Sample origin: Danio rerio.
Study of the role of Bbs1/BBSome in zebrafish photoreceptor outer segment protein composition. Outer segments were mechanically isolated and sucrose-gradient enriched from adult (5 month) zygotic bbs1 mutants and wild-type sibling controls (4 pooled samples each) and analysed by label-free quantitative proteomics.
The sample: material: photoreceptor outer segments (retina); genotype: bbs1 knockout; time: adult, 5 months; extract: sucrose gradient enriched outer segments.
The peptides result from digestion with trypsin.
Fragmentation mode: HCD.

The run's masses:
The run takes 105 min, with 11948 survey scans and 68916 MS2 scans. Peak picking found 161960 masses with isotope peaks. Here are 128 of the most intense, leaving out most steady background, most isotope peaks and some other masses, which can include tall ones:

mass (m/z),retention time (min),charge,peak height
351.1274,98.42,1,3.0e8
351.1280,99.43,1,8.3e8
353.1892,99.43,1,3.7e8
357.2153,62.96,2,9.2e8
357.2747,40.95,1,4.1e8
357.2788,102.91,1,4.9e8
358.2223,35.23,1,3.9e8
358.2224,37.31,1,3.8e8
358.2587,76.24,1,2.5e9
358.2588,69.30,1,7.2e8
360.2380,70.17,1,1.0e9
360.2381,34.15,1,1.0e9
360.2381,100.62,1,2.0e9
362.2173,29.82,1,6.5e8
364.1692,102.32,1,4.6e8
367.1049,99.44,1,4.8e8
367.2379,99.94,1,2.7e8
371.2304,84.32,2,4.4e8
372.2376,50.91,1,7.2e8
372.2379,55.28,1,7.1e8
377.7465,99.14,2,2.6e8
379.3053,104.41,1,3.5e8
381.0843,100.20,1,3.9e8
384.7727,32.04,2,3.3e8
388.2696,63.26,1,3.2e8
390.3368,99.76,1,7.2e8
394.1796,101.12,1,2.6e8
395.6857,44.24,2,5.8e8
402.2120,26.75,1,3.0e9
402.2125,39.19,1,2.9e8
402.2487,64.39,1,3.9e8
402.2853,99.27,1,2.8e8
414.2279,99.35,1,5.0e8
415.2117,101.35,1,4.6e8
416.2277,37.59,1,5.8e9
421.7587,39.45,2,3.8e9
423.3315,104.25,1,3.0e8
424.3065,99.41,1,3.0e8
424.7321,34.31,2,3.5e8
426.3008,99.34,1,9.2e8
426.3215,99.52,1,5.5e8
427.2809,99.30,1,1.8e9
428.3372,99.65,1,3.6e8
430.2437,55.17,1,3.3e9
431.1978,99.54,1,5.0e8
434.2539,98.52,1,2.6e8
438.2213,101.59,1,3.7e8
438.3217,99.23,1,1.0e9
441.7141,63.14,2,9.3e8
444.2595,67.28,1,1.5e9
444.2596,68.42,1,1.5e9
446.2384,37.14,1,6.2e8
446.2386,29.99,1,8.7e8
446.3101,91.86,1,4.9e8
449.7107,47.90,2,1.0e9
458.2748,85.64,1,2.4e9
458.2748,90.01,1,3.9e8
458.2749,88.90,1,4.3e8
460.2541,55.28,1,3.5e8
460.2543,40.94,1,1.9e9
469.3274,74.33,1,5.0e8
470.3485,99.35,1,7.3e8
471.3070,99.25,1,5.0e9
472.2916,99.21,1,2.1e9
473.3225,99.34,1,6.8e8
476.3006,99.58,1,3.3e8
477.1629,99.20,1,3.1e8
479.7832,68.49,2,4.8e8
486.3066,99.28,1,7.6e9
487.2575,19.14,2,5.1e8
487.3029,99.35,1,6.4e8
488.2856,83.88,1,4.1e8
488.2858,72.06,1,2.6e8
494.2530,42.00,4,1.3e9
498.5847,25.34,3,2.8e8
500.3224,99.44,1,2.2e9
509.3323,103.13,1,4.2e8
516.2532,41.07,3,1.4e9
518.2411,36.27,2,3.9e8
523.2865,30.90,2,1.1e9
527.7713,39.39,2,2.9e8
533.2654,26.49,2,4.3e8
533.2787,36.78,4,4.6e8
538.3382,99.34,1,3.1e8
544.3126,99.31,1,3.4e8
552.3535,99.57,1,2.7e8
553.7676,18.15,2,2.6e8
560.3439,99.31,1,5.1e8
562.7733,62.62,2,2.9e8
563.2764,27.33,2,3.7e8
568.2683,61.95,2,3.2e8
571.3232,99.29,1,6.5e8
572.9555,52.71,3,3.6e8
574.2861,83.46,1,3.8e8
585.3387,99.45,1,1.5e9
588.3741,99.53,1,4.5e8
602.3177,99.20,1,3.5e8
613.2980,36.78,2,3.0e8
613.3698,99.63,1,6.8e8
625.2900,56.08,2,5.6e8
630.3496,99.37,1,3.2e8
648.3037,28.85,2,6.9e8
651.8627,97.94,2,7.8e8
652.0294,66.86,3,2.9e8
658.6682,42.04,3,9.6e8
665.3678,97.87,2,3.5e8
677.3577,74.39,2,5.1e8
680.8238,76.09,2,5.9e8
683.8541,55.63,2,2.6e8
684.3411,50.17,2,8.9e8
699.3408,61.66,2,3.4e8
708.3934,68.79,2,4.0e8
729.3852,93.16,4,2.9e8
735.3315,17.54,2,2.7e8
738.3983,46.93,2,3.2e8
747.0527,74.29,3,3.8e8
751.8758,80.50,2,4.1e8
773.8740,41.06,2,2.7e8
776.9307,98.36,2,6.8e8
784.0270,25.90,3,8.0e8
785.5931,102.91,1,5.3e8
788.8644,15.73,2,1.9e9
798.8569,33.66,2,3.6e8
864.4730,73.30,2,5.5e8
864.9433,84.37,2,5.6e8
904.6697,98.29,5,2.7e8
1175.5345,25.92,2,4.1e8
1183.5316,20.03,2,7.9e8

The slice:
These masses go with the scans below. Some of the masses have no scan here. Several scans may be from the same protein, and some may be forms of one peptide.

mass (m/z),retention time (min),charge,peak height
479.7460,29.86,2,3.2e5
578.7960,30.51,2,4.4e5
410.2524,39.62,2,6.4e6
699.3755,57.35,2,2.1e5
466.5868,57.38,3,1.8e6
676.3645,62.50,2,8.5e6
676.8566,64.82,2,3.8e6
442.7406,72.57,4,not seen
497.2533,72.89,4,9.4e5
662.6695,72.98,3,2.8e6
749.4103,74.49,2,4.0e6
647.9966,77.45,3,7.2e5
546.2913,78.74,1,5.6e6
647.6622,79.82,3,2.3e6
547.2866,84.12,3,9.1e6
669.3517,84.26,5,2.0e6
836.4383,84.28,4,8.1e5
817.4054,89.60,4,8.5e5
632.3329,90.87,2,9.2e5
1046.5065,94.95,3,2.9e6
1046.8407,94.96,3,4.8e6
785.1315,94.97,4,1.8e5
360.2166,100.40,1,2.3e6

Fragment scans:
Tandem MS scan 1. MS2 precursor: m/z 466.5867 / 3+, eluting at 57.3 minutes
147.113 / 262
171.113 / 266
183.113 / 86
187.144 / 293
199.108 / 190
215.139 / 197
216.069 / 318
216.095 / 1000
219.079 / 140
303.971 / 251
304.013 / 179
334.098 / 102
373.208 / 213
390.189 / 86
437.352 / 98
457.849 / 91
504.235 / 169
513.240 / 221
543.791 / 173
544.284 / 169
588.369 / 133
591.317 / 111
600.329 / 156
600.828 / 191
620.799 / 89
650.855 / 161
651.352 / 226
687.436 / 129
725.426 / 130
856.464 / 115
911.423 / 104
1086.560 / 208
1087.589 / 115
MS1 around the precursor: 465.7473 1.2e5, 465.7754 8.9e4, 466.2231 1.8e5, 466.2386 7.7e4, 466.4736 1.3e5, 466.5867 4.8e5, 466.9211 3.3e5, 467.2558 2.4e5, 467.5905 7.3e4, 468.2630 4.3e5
Fragment matches: y1 (147.113), a2 (171.113), y3++ (187.144), b2 (199.108), internal TL (215.139), b9-H2O++ (504.235), b9++ (513.240), y9++ (543.791), y5 (588.369), y10-H2O++ (591.317), y10++ (600.329), y10++ M+1 (600.828), y11++ (650.855), y11++ M+1 (651.352), y6 (725.426), y7 (856.464), y9 (1086.560)
Top candidate: PTLTEMHNTLLK (99%)
Protein: Arrestin 3a, retinal (X-arrestin) isoform X1 (arr3a, A0AC58GJK7)

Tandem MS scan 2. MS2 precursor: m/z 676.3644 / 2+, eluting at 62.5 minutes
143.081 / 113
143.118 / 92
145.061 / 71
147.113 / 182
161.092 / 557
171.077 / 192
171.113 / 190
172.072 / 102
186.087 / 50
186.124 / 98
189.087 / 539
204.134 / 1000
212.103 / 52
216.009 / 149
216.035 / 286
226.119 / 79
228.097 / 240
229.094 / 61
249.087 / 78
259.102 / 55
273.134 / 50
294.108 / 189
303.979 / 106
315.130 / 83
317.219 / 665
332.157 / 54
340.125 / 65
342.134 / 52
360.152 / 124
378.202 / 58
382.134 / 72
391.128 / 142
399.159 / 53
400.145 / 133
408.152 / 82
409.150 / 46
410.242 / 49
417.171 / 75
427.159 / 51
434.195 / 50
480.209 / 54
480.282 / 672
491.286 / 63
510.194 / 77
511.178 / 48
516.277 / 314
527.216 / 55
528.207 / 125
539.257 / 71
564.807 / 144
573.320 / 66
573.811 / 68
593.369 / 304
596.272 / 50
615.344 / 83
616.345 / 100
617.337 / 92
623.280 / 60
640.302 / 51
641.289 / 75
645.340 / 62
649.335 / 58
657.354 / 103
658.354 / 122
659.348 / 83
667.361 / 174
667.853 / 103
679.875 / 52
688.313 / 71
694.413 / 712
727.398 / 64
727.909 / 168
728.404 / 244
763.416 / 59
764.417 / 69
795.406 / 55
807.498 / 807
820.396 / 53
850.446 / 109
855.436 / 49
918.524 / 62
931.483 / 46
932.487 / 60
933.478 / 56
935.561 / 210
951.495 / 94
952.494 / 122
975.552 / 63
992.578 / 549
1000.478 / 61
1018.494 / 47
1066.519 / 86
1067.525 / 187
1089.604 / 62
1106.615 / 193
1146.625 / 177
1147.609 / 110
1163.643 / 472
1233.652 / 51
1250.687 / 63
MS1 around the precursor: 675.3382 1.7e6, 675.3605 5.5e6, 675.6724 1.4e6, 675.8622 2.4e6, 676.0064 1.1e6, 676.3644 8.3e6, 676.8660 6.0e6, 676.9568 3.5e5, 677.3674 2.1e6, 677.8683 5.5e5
Fragment matches: internal LG-CO (143.118), internal SG (145.061), y1 (147.113), a2 (161.092), b2-H2O (171.077), internal LG (171.113), internal GN (172.072), internal GQ (186.087), y2-H2O (186.124), b2 (189.087), y2 (204.134), b3-H2O (228.097), internal GNG (229.094), internal SGN (259.102), y3 (317.219), a4 (332.157), b4 (360.152), internal TLY (378.202), b5-H2O (399.159), b5-NH3 (400.145), b5 (417.171), y4 (480.282), internal LTLY (491.286), b6-H2O (527.216), b6-NH3 (528.207), y11-H2O++ (573.320), y11-NH3++ (573.811), y5 (593.369), b7-H2O (640.302), b7-NH3 (641.289), p-H2O++ (667.361), p-NH3++ (667.853), y6 (694.413), y7 (807.498), y8-NH3 (918.524), y8 (935.561), y9-NH3 (975.552), y9 (992.578), b10-NH3 (1018.494), y10-NH3 (1089.604), y10 (1106.615), y11-NH3 (1146.625), y11 (1163.643), y12-NH3 (1233.652)
Top candidate: TSGNGQLTLYLGK (99%)
Protein: Arrestin 3a, retinal (X-arrestin) isoform X1 (arr3a, A0AC58GJK7)

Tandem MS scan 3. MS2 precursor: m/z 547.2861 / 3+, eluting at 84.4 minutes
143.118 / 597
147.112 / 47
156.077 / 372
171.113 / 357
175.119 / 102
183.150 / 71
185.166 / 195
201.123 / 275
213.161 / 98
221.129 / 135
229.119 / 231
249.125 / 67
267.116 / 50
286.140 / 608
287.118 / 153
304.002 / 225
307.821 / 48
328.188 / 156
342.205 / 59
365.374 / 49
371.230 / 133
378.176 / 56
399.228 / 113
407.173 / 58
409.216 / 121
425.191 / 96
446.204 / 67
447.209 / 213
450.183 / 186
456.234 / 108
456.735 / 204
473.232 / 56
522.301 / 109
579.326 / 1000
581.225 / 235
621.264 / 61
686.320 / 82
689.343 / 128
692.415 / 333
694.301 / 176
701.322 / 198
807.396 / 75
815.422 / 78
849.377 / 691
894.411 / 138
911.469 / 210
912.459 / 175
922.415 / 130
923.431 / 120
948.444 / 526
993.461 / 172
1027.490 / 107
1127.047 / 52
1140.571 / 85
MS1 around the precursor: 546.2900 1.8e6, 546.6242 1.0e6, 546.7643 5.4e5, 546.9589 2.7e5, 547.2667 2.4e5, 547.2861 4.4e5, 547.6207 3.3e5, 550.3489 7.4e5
Fragment matches: y1 (175.119), internal LDV (328.188), internal IGLS (371.230), y3 (409.216), b7++ (425.191), y4 (522.301), y5 (579.326), b5 (621.264), y6 (692.415), b7 (849.377), b8 (948.444)
Top candidate: YGREDLDVIGLSFR (65%); YGREDLDVLGLSFR (35%)
I/L variants: identical fragment masses.
Protein: Arrestin 3a, retinal (X-arrestin) isoform X1 (arr3a, A0AC58GJK7)

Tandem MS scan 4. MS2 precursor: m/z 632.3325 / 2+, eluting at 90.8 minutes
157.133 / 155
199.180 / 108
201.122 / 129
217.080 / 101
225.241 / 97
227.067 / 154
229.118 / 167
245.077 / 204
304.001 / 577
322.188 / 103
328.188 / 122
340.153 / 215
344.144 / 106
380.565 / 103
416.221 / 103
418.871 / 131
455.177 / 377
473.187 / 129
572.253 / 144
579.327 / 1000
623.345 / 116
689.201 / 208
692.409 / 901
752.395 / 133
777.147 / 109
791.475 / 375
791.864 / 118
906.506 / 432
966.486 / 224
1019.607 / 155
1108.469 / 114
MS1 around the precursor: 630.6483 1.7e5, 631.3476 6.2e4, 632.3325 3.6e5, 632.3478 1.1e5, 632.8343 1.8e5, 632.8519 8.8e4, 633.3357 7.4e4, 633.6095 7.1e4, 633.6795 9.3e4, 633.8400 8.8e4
Fragment matches: internal LS (201.122), a2 (217.080), b2-H2O (227.067), internal DL (229.118), b2 (245.077), y2 (322.188), internal LDV (328.188), b3-H2O (340.153), internal DLD (344.144), b4-H2O (455.177), b4 (473.187), b5 (572.253), y5 (579.327), y6 (692.409), y7 (791.475), y8 (906.506)
Top candidate: EDLDVIGLSFR (65%); EDLDVLGLSFR (35%)
I/L variants: identical fragment masses.
Protein: Arrestin 3a, retinal (X-arrestin) isoform X1 (arr3a, A0AC58GJK7)

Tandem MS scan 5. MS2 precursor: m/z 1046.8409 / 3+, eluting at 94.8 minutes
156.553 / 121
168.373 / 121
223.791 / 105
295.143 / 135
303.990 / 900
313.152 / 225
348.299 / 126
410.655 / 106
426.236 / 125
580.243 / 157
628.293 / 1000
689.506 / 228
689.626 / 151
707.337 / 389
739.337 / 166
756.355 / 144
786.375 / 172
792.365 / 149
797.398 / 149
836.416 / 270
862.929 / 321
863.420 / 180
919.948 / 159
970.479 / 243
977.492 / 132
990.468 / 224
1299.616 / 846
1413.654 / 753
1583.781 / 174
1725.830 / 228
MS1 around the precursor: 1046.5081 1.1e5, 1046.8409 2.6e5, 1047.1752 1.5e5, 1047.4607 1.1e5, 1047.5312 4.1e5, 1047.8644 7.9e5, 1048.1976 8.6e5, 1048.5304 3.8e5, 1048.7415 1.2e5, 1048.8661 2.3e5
Fragment matches: internal PTN (313.152), internal NIPT (426.236), b6 (580.243), y6 (628.293), y13++ (707.337), y7-NH3 (739.337), y7 (756.355), b16++ (862.929), y17++ (919.948), y9 (970.479), b12 (1299.616), y13 (1413.654)
Top candidate: AGEQGHPFTFNIPTNLPC[+57.0215]SVTLQPGPDDK isolated at M+1 (60%)
Protein: Arrestin 3a, retinal (X-arrestin) isoform X1 (arr3a, A0AC58GJK7), if the peptide is right

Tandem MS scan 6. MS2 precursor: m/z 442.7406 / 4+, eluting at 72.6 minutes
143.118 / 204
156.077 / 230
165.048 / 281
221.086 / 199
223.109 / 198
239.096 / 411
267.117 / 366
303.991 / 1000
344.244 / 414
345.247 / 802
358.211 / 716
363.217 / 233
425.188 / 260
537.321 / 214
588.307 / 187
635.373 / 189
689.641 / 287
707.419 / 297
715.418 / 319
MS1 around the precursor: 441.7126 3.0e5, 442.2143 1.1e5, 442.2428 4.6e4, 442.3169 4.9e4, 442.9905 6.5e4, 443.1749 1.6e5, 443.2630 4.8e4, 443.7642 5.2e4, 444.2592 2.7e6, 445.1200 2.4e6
Fragment matches: b7++ (425.188), y4 (537.321), y6 (707.419)
Top candidate: YGREDLDVIGLSFRK (40%); YGREDLDVLGLSFRK (20%)
I/L variants: identical fragment masses.
Protein: Arrestin 3a, retinal (X-arrestin) isoform X1 (arr3a, A0AC58GJK7), if the peptide is right

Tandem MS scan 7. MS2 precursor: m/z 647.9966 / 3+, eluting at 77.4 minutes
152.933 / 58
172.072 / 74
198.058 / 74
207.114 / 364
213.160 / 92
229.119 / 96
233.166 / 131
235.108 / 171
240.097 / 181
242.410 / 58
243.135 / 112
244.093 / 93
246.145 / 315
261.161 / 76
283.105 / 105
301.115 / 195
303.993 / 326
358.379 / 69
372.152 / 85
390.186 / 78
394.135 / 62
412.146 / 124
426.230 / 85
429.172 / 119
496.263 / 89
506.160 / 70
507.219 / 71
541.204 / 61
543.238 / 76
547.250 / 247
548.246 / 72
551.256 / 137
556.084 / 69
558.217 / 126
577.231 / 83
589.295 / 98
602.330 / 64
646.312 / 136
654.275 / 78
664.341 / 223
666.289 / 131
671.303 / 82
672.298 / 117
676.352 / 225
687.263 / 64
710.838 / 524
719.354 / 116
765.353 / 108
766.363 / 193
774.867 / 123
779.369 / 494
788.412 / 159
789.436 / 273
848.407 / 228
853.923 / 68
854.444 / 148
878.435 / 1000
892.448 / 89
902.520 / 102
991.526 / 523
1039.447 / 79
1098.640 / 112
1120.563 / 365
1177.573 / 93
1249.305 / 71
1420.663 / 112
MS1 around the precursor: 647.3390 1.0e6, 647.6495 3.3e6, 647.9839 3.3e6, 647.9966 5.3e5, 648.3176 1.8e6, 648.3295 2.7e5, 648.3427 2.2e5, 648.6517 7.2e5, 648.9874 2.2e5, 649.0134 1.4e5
Fragment matches: a2 (207.114), b2 (235.108), y6 (676.352), y14++ (788.412), y7 (789.436), y8 (902.520), y10 (1098.640)
Top candidate: SFMM[+15.9949]SDKPVLLEASLEK isolated at M+1 (80%)
Protein: Arrestin 3a, retinal (X-arrestin) isoform X1 (arr3a, A0AC58GJK7), if the peptide is right

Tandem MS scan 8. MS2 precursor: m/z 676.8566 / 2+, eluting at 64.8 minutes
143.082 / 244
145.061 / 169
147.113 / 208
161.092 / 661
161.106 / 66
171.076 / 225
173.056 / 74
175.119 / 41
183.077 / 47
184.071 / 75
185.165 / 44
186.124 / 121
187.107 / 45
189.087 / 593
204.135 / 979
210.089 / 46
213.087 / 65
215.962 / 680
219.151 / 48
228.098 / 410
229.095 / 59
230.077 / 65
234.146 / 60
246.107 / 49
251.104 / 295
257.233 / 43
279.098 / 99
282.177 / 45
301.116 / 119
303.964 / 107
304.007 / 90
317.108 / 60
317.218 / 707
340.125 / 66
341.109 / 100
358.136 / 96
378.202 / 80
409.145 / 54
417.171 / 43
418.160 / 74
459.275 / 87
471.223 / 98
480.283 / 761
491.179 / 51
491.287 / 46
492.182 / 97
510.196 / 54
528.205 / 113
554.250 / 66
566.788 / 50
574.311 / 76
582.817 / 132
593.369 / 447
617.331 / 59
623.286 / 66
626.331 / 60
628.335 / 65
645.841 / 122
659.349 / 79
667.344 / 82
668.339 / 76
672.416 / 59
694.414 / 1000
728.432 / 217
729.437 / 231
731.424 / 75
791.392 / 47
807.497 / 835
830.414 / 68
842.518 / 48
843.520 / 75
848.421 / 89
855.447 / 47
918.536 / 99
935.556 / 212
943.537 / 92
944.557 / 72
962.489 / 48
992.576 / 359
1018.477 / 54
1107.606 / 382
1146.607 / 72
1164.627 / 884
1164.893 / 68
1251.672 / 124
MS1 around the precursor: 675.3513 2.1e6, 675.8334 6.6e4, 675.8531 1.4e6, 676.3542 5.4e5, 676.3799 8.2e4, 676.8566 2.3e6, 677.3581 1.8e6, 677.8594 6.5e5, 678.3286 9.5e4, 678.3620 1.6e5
Against scan 2, the neutral mass is about 0.98 Da heavier. Shared peaks include that scan's y2, y3, y4, y5, y6, y7, y8 and y9. Shifted by that mass: that scan's b5 to 418.160, y10 to 1107.606, y11 to 1164.627.
Fragment matches: internal SG (145.061), y1 (147.113), a2 (161.092), b2-H2O (171.076), internal GN[+0.9840] (173.056), y2-H2O (186.124), y2-NH3 (187.107), b2 (189.087), y2 (204.135), b3-H2O (228.098), internal GN[+0.9840]G (230.077), b3 (246.107), internal N[+0.9840]GQ (301.116), internal SGN[+0.9840]G (317.108), y3 (317.218), internal GN[+0.9840]GQ (358.136), internal TLY (378.202), b5 (418.160), y8-H2O++ (459.275), y4 (480.283), internal LTLY (491.287), b6-H2O (528.205), y11++ (582.817), y5 (593.369), y12-H2O++ (617.331), y12++ (626.331), p-NH3++ (668.339), y6 (694.414), y7 (807.497), y8-NH3 (918.536), y8 (935.556), y9 (992.576), b10-H2O (1018.477), y10 (1107.606), y11-H2O (1146.607), y11 (1164.627)
Top candidate: TSGN[+0.9840]GQLTLYLGK (99%)
Protein: Arrestin 3a, retinal (X-arrestin) isoform X1 (arr3a, A0AC58GJK7)

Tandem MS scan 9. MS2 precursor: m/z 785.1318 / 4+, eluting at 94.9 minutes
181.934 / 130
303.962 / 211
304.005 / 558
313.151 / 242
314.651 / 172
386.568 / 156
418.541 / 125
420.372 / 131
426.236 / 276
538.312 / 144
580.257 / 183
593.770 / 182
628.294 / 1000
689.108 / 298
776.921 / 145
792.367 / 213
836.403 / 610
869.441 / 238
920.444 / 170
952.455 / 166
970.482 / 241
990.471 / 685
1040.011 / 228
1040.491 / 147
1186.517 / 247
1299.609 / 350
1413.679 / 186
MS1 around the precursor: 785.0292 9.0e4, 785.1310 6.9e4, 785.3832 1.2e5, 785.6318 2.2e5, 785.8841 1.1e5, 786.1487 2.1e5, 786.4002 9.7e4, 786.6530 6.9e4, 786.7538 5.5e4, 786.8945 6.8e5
Fragment matches: internal PTN (313.151), y6++ (314.651), internal NIPT (426.236), b6 (580.257), b11++ (593.770), y6 (628.294), y8 (869.441), y9-H2O (952.455), y9 (970.482), b11 (1186.517), b12 (1299.609), y13 (1413.679)
Top candidate: AGEQGHPFTFNIPTNLPC[+57.0215]SVTLQPGPDDK (90%)
Protein: Arrestin 3a, retinal (X-arrestin) isoform X1 (arr3a, A0AC58GJK7)

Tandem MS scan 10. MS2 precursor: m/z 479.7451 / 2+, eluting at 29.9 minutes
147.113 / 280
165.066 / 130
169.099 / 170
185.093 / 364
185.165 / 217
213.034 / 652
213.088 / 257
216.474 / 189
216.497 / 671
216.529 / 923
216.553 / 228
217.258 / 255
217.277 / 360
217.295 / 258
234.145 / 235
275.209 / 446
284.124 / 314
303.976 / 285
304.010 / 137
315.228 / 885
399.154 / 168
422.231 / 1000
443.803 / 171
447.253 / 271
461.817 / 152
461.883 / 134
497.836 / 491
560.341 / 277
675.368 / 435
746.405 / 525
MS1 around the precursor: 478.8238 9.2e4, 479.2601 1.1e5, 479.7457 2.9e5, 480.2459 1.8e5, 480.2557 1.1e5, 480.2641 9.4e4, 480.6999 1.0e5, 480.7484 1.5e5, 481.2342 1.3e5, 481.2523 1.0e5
Fragment matches: y1 (147.113), a2 (185.093), b2 (213.088), y2 (275.209), b3 (284.124), b4 (399.154), y8++ (422.231), y4 (447.253), y5 (560.341), y6 (675.368), y7 (746.405)
Top candidate: DPADLGDKK (99%)
Protein: Arrestin 3a, retinal (X-arrestin) isoform X1 (arr3a, A0AC58GJK7)

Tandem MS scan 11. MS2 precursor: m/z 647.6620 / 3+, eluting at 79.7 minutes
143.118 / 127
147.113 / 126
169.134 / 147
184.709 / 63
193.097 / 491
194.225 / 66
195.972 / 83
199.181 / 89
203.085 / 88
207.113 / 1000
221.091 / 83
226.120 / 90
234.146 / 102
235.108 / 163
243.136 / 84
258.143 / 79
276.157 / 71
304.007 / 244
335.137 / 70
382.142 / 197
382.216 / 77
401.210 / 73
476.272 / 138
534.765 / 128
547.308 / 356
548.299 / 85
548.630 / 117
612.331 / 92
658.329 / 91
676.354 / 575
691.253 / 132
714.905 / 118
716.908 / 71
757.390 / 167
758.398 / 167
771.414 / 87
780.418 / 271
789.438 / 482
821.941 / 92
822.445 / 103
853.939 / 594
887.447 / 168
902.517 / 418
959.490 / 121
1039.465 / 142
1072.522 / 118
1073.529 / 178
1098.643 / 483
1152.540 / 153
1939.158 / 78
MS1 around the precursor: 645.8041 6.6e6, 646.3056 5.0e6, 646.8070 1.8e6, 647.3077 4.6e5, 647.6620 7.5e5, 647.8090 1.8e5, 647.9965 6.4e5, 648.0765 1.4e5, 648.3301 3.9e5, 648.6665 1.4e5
Fragment matches: y1 (147.113), a2 (207.113), b2 (235.108), internal LE (243.136), y2-H2O (258.143), y2 (276.157), b3 (382.142), y4 (476.272), y5 (547.308), y6-H2O (658.329), y6 (676.354), y13++ (714.905), y7-H2O (771.414), y14++ (780.418), y7 (789.438), y15-CH4SO++ (821.941), y15-CH4SO++ M+1 (822.445), y15++ (853.939), y8 (902.517), b9 (1039.465), y10 (1098.643), b10 (1152.540)
Top candidate: SFM[+15.9949]MSDKPVLLEASLEK (99%)
Protein: Arrestin 3a, retinal (X-arrestin) isoform X1 (arr3a, A0AC58GJK7)

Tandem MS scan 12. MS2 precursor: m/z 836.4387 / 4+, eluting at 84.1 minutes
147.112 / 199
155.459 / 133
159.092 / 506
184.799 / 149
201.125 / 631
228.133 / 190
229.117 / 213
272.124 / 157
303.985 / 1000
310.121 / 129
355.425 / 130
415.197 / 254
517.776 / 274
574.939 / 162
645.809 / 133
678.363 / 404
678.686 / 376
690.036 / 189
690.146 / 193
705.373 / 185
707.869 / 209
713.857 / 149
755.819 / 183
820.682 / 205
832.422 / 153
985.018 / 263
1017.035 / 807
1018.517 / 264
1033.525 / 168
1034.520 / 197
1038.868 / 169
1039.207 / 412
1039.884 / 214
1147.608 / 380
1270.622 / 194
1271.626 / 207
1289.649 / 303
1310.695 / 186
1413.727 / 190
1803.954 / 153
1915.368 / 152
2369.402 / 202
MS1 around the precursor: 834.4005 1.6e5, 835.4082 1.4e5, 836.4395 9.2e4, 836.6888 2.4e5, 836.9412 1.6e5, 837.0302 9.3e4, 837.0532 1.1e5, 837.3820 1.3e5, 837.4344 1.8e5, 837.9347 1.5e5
Fragment matches: y1 (147.112), imm. W (159.092), a2 (201.125), b2 (229.117), b3 (415.197), b8++ (517.776), y18+++ (678.363), y18++ (1017.035), y26+++ (1038.868), y26+++ M+1 (1039.207), b9 (1147.608), b10 (1310.695), y12 (1413.727)
Top candidate: DIWIQHIQLYPEAGHKPTLTEM[+15.9949]HNTLLK (90%)
Protein: Arrestin 3a, retinal (X-arrestin) isoform X1 (arr3a, A0AC58GJK7)

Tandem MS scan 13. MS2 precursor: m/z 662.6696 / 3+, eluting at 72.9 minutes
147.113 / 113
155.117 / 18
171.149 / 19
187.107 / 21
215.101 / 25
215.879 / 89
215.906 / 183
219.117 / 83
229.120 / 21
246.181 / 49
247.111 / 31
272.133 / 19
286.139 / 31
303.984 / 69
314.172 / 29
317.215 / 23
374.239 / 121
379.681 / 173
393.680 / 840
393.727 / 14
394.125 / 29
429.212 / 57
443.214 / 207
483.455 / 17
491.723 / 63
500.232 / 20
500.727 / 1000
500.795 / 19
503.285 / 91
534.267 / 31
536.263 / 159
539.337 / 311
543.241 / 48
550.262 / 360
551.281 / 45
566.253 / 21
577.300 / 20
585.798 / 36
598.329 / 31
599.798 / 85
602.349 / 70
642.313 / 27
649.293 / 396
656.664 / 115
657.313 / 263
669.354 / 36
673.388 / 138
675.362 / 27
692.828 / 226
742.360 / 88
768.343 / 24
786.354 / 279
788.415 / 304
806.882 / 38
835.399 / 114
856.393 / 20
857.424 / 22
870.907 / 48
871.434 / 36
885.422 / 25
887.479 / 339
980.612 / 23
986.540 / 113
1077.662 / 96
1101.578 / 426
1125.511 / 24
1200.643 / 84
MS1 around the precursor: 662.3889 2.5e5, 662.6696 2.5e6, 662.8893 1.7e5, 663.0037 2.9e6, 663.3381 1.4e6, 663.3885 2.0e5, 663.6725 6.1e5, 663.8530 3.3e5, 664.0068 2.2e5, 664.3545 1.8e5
Fragment matches: y1 (147.113), internal VD-CO (187.107), internal VD (215.101), internal VE (229.120), y2 (246.181), b2 (272.133), internal VDA (286.139), internal VDV (314.172), y3 (317.215), y4 (374.239), b6++ (393.680), b7++ (443.214), b8-H2O++ (491.723), b8++ (500.727), y5 (503.285), b4 (534.267), b9++ (550.262), b10++ (599.798), y6 (602.349), b5 (649.293), p-H2O+++ (656.664), b11++ (657.313), y13++ (669.354), y7 (673.388), b12++ (692.828), b13++ (742.360), b6-H2O (768.343), b6 (786.354), y8 (788.415), b14++ (806.882), b15++ (835.399), a7 (857.424), b16++ (870.907), b7 (885.422), y9 (887.479), y11 (1101.578), y12 (1200.643)
Top candidate: RDYVDHVDVVDAVEGAVK (99%)
Protein: Arrestin 3a, retinal (X-arrestin) isoform X1 (arr3a, A0AC58GJK7)

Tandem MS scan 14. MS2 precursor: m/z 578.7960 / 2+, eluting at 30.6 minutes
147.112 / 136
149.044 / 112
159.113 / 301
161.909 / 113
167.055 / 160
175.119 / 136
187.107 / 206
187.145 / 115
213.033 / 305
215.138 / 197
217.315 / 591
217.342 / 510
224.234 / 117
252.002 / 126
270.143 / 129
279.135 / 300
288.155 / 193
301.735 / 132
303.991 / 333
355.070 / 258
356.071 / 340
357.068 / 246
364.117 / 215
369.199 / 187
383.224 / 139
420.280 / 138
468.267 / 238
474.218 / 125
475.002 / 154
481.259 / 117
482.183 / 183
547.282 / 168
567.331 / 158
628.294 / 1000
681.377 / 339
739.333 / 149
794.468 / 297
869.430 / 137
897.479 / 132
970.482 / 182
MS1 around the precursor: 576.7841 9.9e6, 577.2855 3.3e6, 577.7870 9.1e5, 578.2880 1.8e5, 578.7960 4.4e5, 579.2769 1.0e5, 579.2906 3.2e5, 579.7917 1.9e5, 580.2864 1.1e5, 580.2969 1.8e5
Against scan 9, this peptide measures about 1980.92 Da lighter. Shared peaks include scan 9's y6, y8 and y9.
Fragment matches: y1 (147.112), a2 (159.113), b2 (187.107), b3-H2O (270.143), b3 (288.155), b4-H2O (383.224), y4 (474.218), internal PGPDD (482.183), y6 (628.294), y8 (869.430), y9 (970.482)
Top candidate: SVTLQPGPDDK (99%)
Protein: Arrestin 3a, retinal (X-arrestin) isoform X1 (arr3a, A0AC58GJK7)

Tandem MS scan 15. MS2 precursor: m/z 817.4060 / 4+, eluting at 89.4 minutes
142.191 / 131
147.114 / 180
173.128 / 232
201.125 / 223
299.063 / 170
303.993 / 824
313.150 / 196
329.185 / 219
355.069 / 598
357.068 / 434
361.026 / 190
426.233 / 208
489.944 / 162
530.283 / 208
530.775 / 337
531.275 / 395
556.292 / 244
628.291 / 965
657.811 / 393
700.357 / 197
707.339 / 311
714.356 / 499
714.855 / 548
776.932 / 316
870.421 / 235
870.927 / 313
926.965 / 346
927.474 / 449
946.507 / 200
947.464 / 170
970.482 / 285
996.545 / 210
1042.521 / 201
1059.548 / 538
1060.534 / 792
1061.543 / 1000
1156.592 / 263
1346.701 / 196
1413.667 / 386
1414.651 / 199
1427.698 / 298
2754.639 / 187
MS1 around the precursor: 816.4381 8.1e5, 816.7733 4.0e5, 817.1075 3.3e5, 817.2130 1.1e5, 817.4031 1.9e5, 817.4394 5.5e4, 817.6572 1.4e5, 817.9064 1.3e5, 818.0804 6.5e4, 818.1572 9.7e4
Fragment matches: y1 (147.114), internal PTN (313.150), internal NIPT (426.233), y6 (628.291), b12++ (657.811), y13++ (707.339), b13++ (714.356), b13++ M+1 (714.855), b16++ (870.421), b16++ M+1 (870.927), b17++ (926.965), b17++ M+1 (927.474), y9 (970.482), y11 (1156.592), y13 (1413.667), b13 (1427.698)
Top candidate: KAGEQGHPFTFNIPTNLPC[+57.0215]SVTLQPGPDDK isolated at M+1 (90%)
Protein: Arrestin 3a, retinal (X-arrestin) isoform X1 (arr3a, A0AC58GJK7)

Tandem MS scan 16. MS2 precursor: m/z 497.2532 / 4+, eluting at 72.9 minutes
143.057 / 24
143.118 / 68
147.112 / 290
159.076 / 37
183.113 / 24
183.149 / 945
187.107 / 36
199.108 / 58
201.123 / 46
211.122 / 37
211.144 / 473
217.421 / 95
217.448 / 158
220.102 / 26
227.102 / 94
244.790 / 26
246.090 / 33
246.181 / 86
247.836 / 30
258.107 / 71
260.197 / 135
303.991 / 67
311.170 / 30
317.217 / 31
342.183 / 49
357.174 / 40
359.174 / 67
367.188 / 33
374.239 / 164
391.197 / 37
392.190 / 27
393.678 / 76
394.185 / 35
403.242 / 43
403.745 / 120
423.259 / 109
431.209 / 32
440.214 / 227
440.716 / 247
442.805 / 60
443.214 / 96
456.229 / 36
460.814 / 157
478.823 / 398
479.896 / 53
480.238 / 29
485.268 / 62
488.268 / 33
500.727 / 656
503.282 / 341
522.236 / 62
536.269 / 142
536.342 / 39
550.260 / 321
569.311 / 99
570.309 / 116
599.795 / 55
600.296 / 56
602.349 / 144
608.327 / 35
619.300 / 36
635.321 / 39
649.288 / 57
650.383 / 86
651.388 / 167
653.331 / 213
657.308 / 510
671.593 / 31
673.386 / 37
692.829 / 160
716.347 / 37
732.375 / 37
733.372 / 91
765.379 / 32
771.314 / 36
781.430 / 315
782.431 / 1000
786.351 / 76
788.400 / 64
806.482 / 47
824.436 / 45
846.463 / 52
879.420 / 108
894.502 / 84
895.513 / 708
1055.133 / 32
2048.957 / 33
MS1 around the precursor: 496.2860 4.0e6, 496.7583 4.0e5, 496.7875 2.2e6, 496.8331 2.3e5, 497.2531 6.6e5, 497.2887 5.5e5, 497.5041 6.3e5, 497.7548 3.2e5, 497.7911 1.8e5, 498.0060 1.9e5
Same neutral mass as scan 13, at another charge and at about the same time. Shared peaks include scan 13's b12++, y1, y2, y3, y4, y5, y6 and y7.
Fragment matches: y1 (147.112), y2 (246.181), internal EGA (258.107), y3 (317.217), internal AVEG (357.174), y4 (374.239), b6++ (393.678), b7++ (443.214), y5-H2O (485.268), b8++ (500.727), y5 (503.282), b9++ (550.260), b10++ (599.795), b10++ M+1 (600.296), y6 (602.349), b5 (649.288), b11++ (657.308), y7 (673.386), b12++ (692.829), b6 (786.351)
Top candidate: RDYVDHVDVVDAVEGAVK (99%)
Protein: Arrestin 3a, retinal (X-arrestin) isoform X1 (arr3a, A0AC58GJK7)

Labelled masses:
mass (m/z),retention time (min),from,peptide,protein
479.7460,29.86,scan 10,DPADLGDKK,arr3a
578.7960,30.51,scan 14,SVTLQPGPDDK,arr3a
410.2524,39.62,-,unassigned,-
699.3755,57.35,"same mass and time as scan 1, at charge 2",PTLTEMHNTLLK,arr3a
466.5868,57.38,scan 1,PTLTEMHNTLLK,arr3a
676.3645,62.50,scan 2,TSGNGQLTLYLGK,arr3a
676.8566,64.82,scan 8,TSGN[+0.9840]GQLTLYLGK,arr3a
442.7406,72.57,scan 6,YGREDLDVIGLSFRK (only a guess),"arr3a, if the peptide is right"
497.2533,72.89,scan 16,RDYVDHVDVVDAVEGAVK,arr3a
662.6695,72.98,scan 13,RDYVDHVDVVDAVEGAVK,arr3a
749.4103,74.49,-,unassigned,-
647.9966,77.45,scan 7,SFMM[+15.9949]SDKPVLLEASLEK isolated at M+1 (uncertain),"arr3a, if the peptide is right"
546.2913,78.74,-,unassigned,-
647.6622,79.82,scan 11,SFM[+15.9949]MSDKPVLLEASLEK,arr3a
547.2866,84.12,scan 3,YGREDLDVIGLSFR (I or L uncertain),arr3a
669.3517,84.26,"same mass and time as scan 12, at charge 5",DIWIQHIQLYPEAGHKPTLTEM[+15.9949]HNTLLK,arr3a
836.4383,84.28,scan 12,DIWIQHIQLYPEAGHKPTLTEM[+15.9949]HNTLLK,arr3a
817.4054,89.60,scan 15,KAGEQGHPFTFNIPTNLPC[+57.0215]SVTLQPGPDDK isolated at M+1,arr3a
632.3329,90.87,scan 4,EDLDVIGLSFR (I or L uncertain),arr3a
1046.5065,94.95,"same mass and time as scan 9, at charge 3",AGEQGHPFTFNIPTNLPC[+57.0215]SVTLQPGPDDK,arr3a
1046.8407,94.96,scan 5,AGEQGHPFTFNIPTNLPC[+57.0215]SVTLQPGPDDK isolated at M+1 (uncertain),"arr3a, if the peptide is right"
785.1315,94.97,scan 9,AGEQGHPFTFNIPTNLPC[+57.0215]SVTLQPGPDDK,arr3a
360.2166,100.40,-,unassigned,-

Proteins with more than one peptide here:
- Scans 1, 2, 3, 4, 8, 9, 10, 11, 12, 13, 14, 15 and 16: 11 peptides of Arrestin 3a, retinal (X-arrestin) isoform X1 (arr3a, A0AC58GJK7). These scans cover residues 78-108, 110-118, 129-142, 144-201 and 257-273 of its 426 residues. Scans 5, 6 and 7 may belong here too.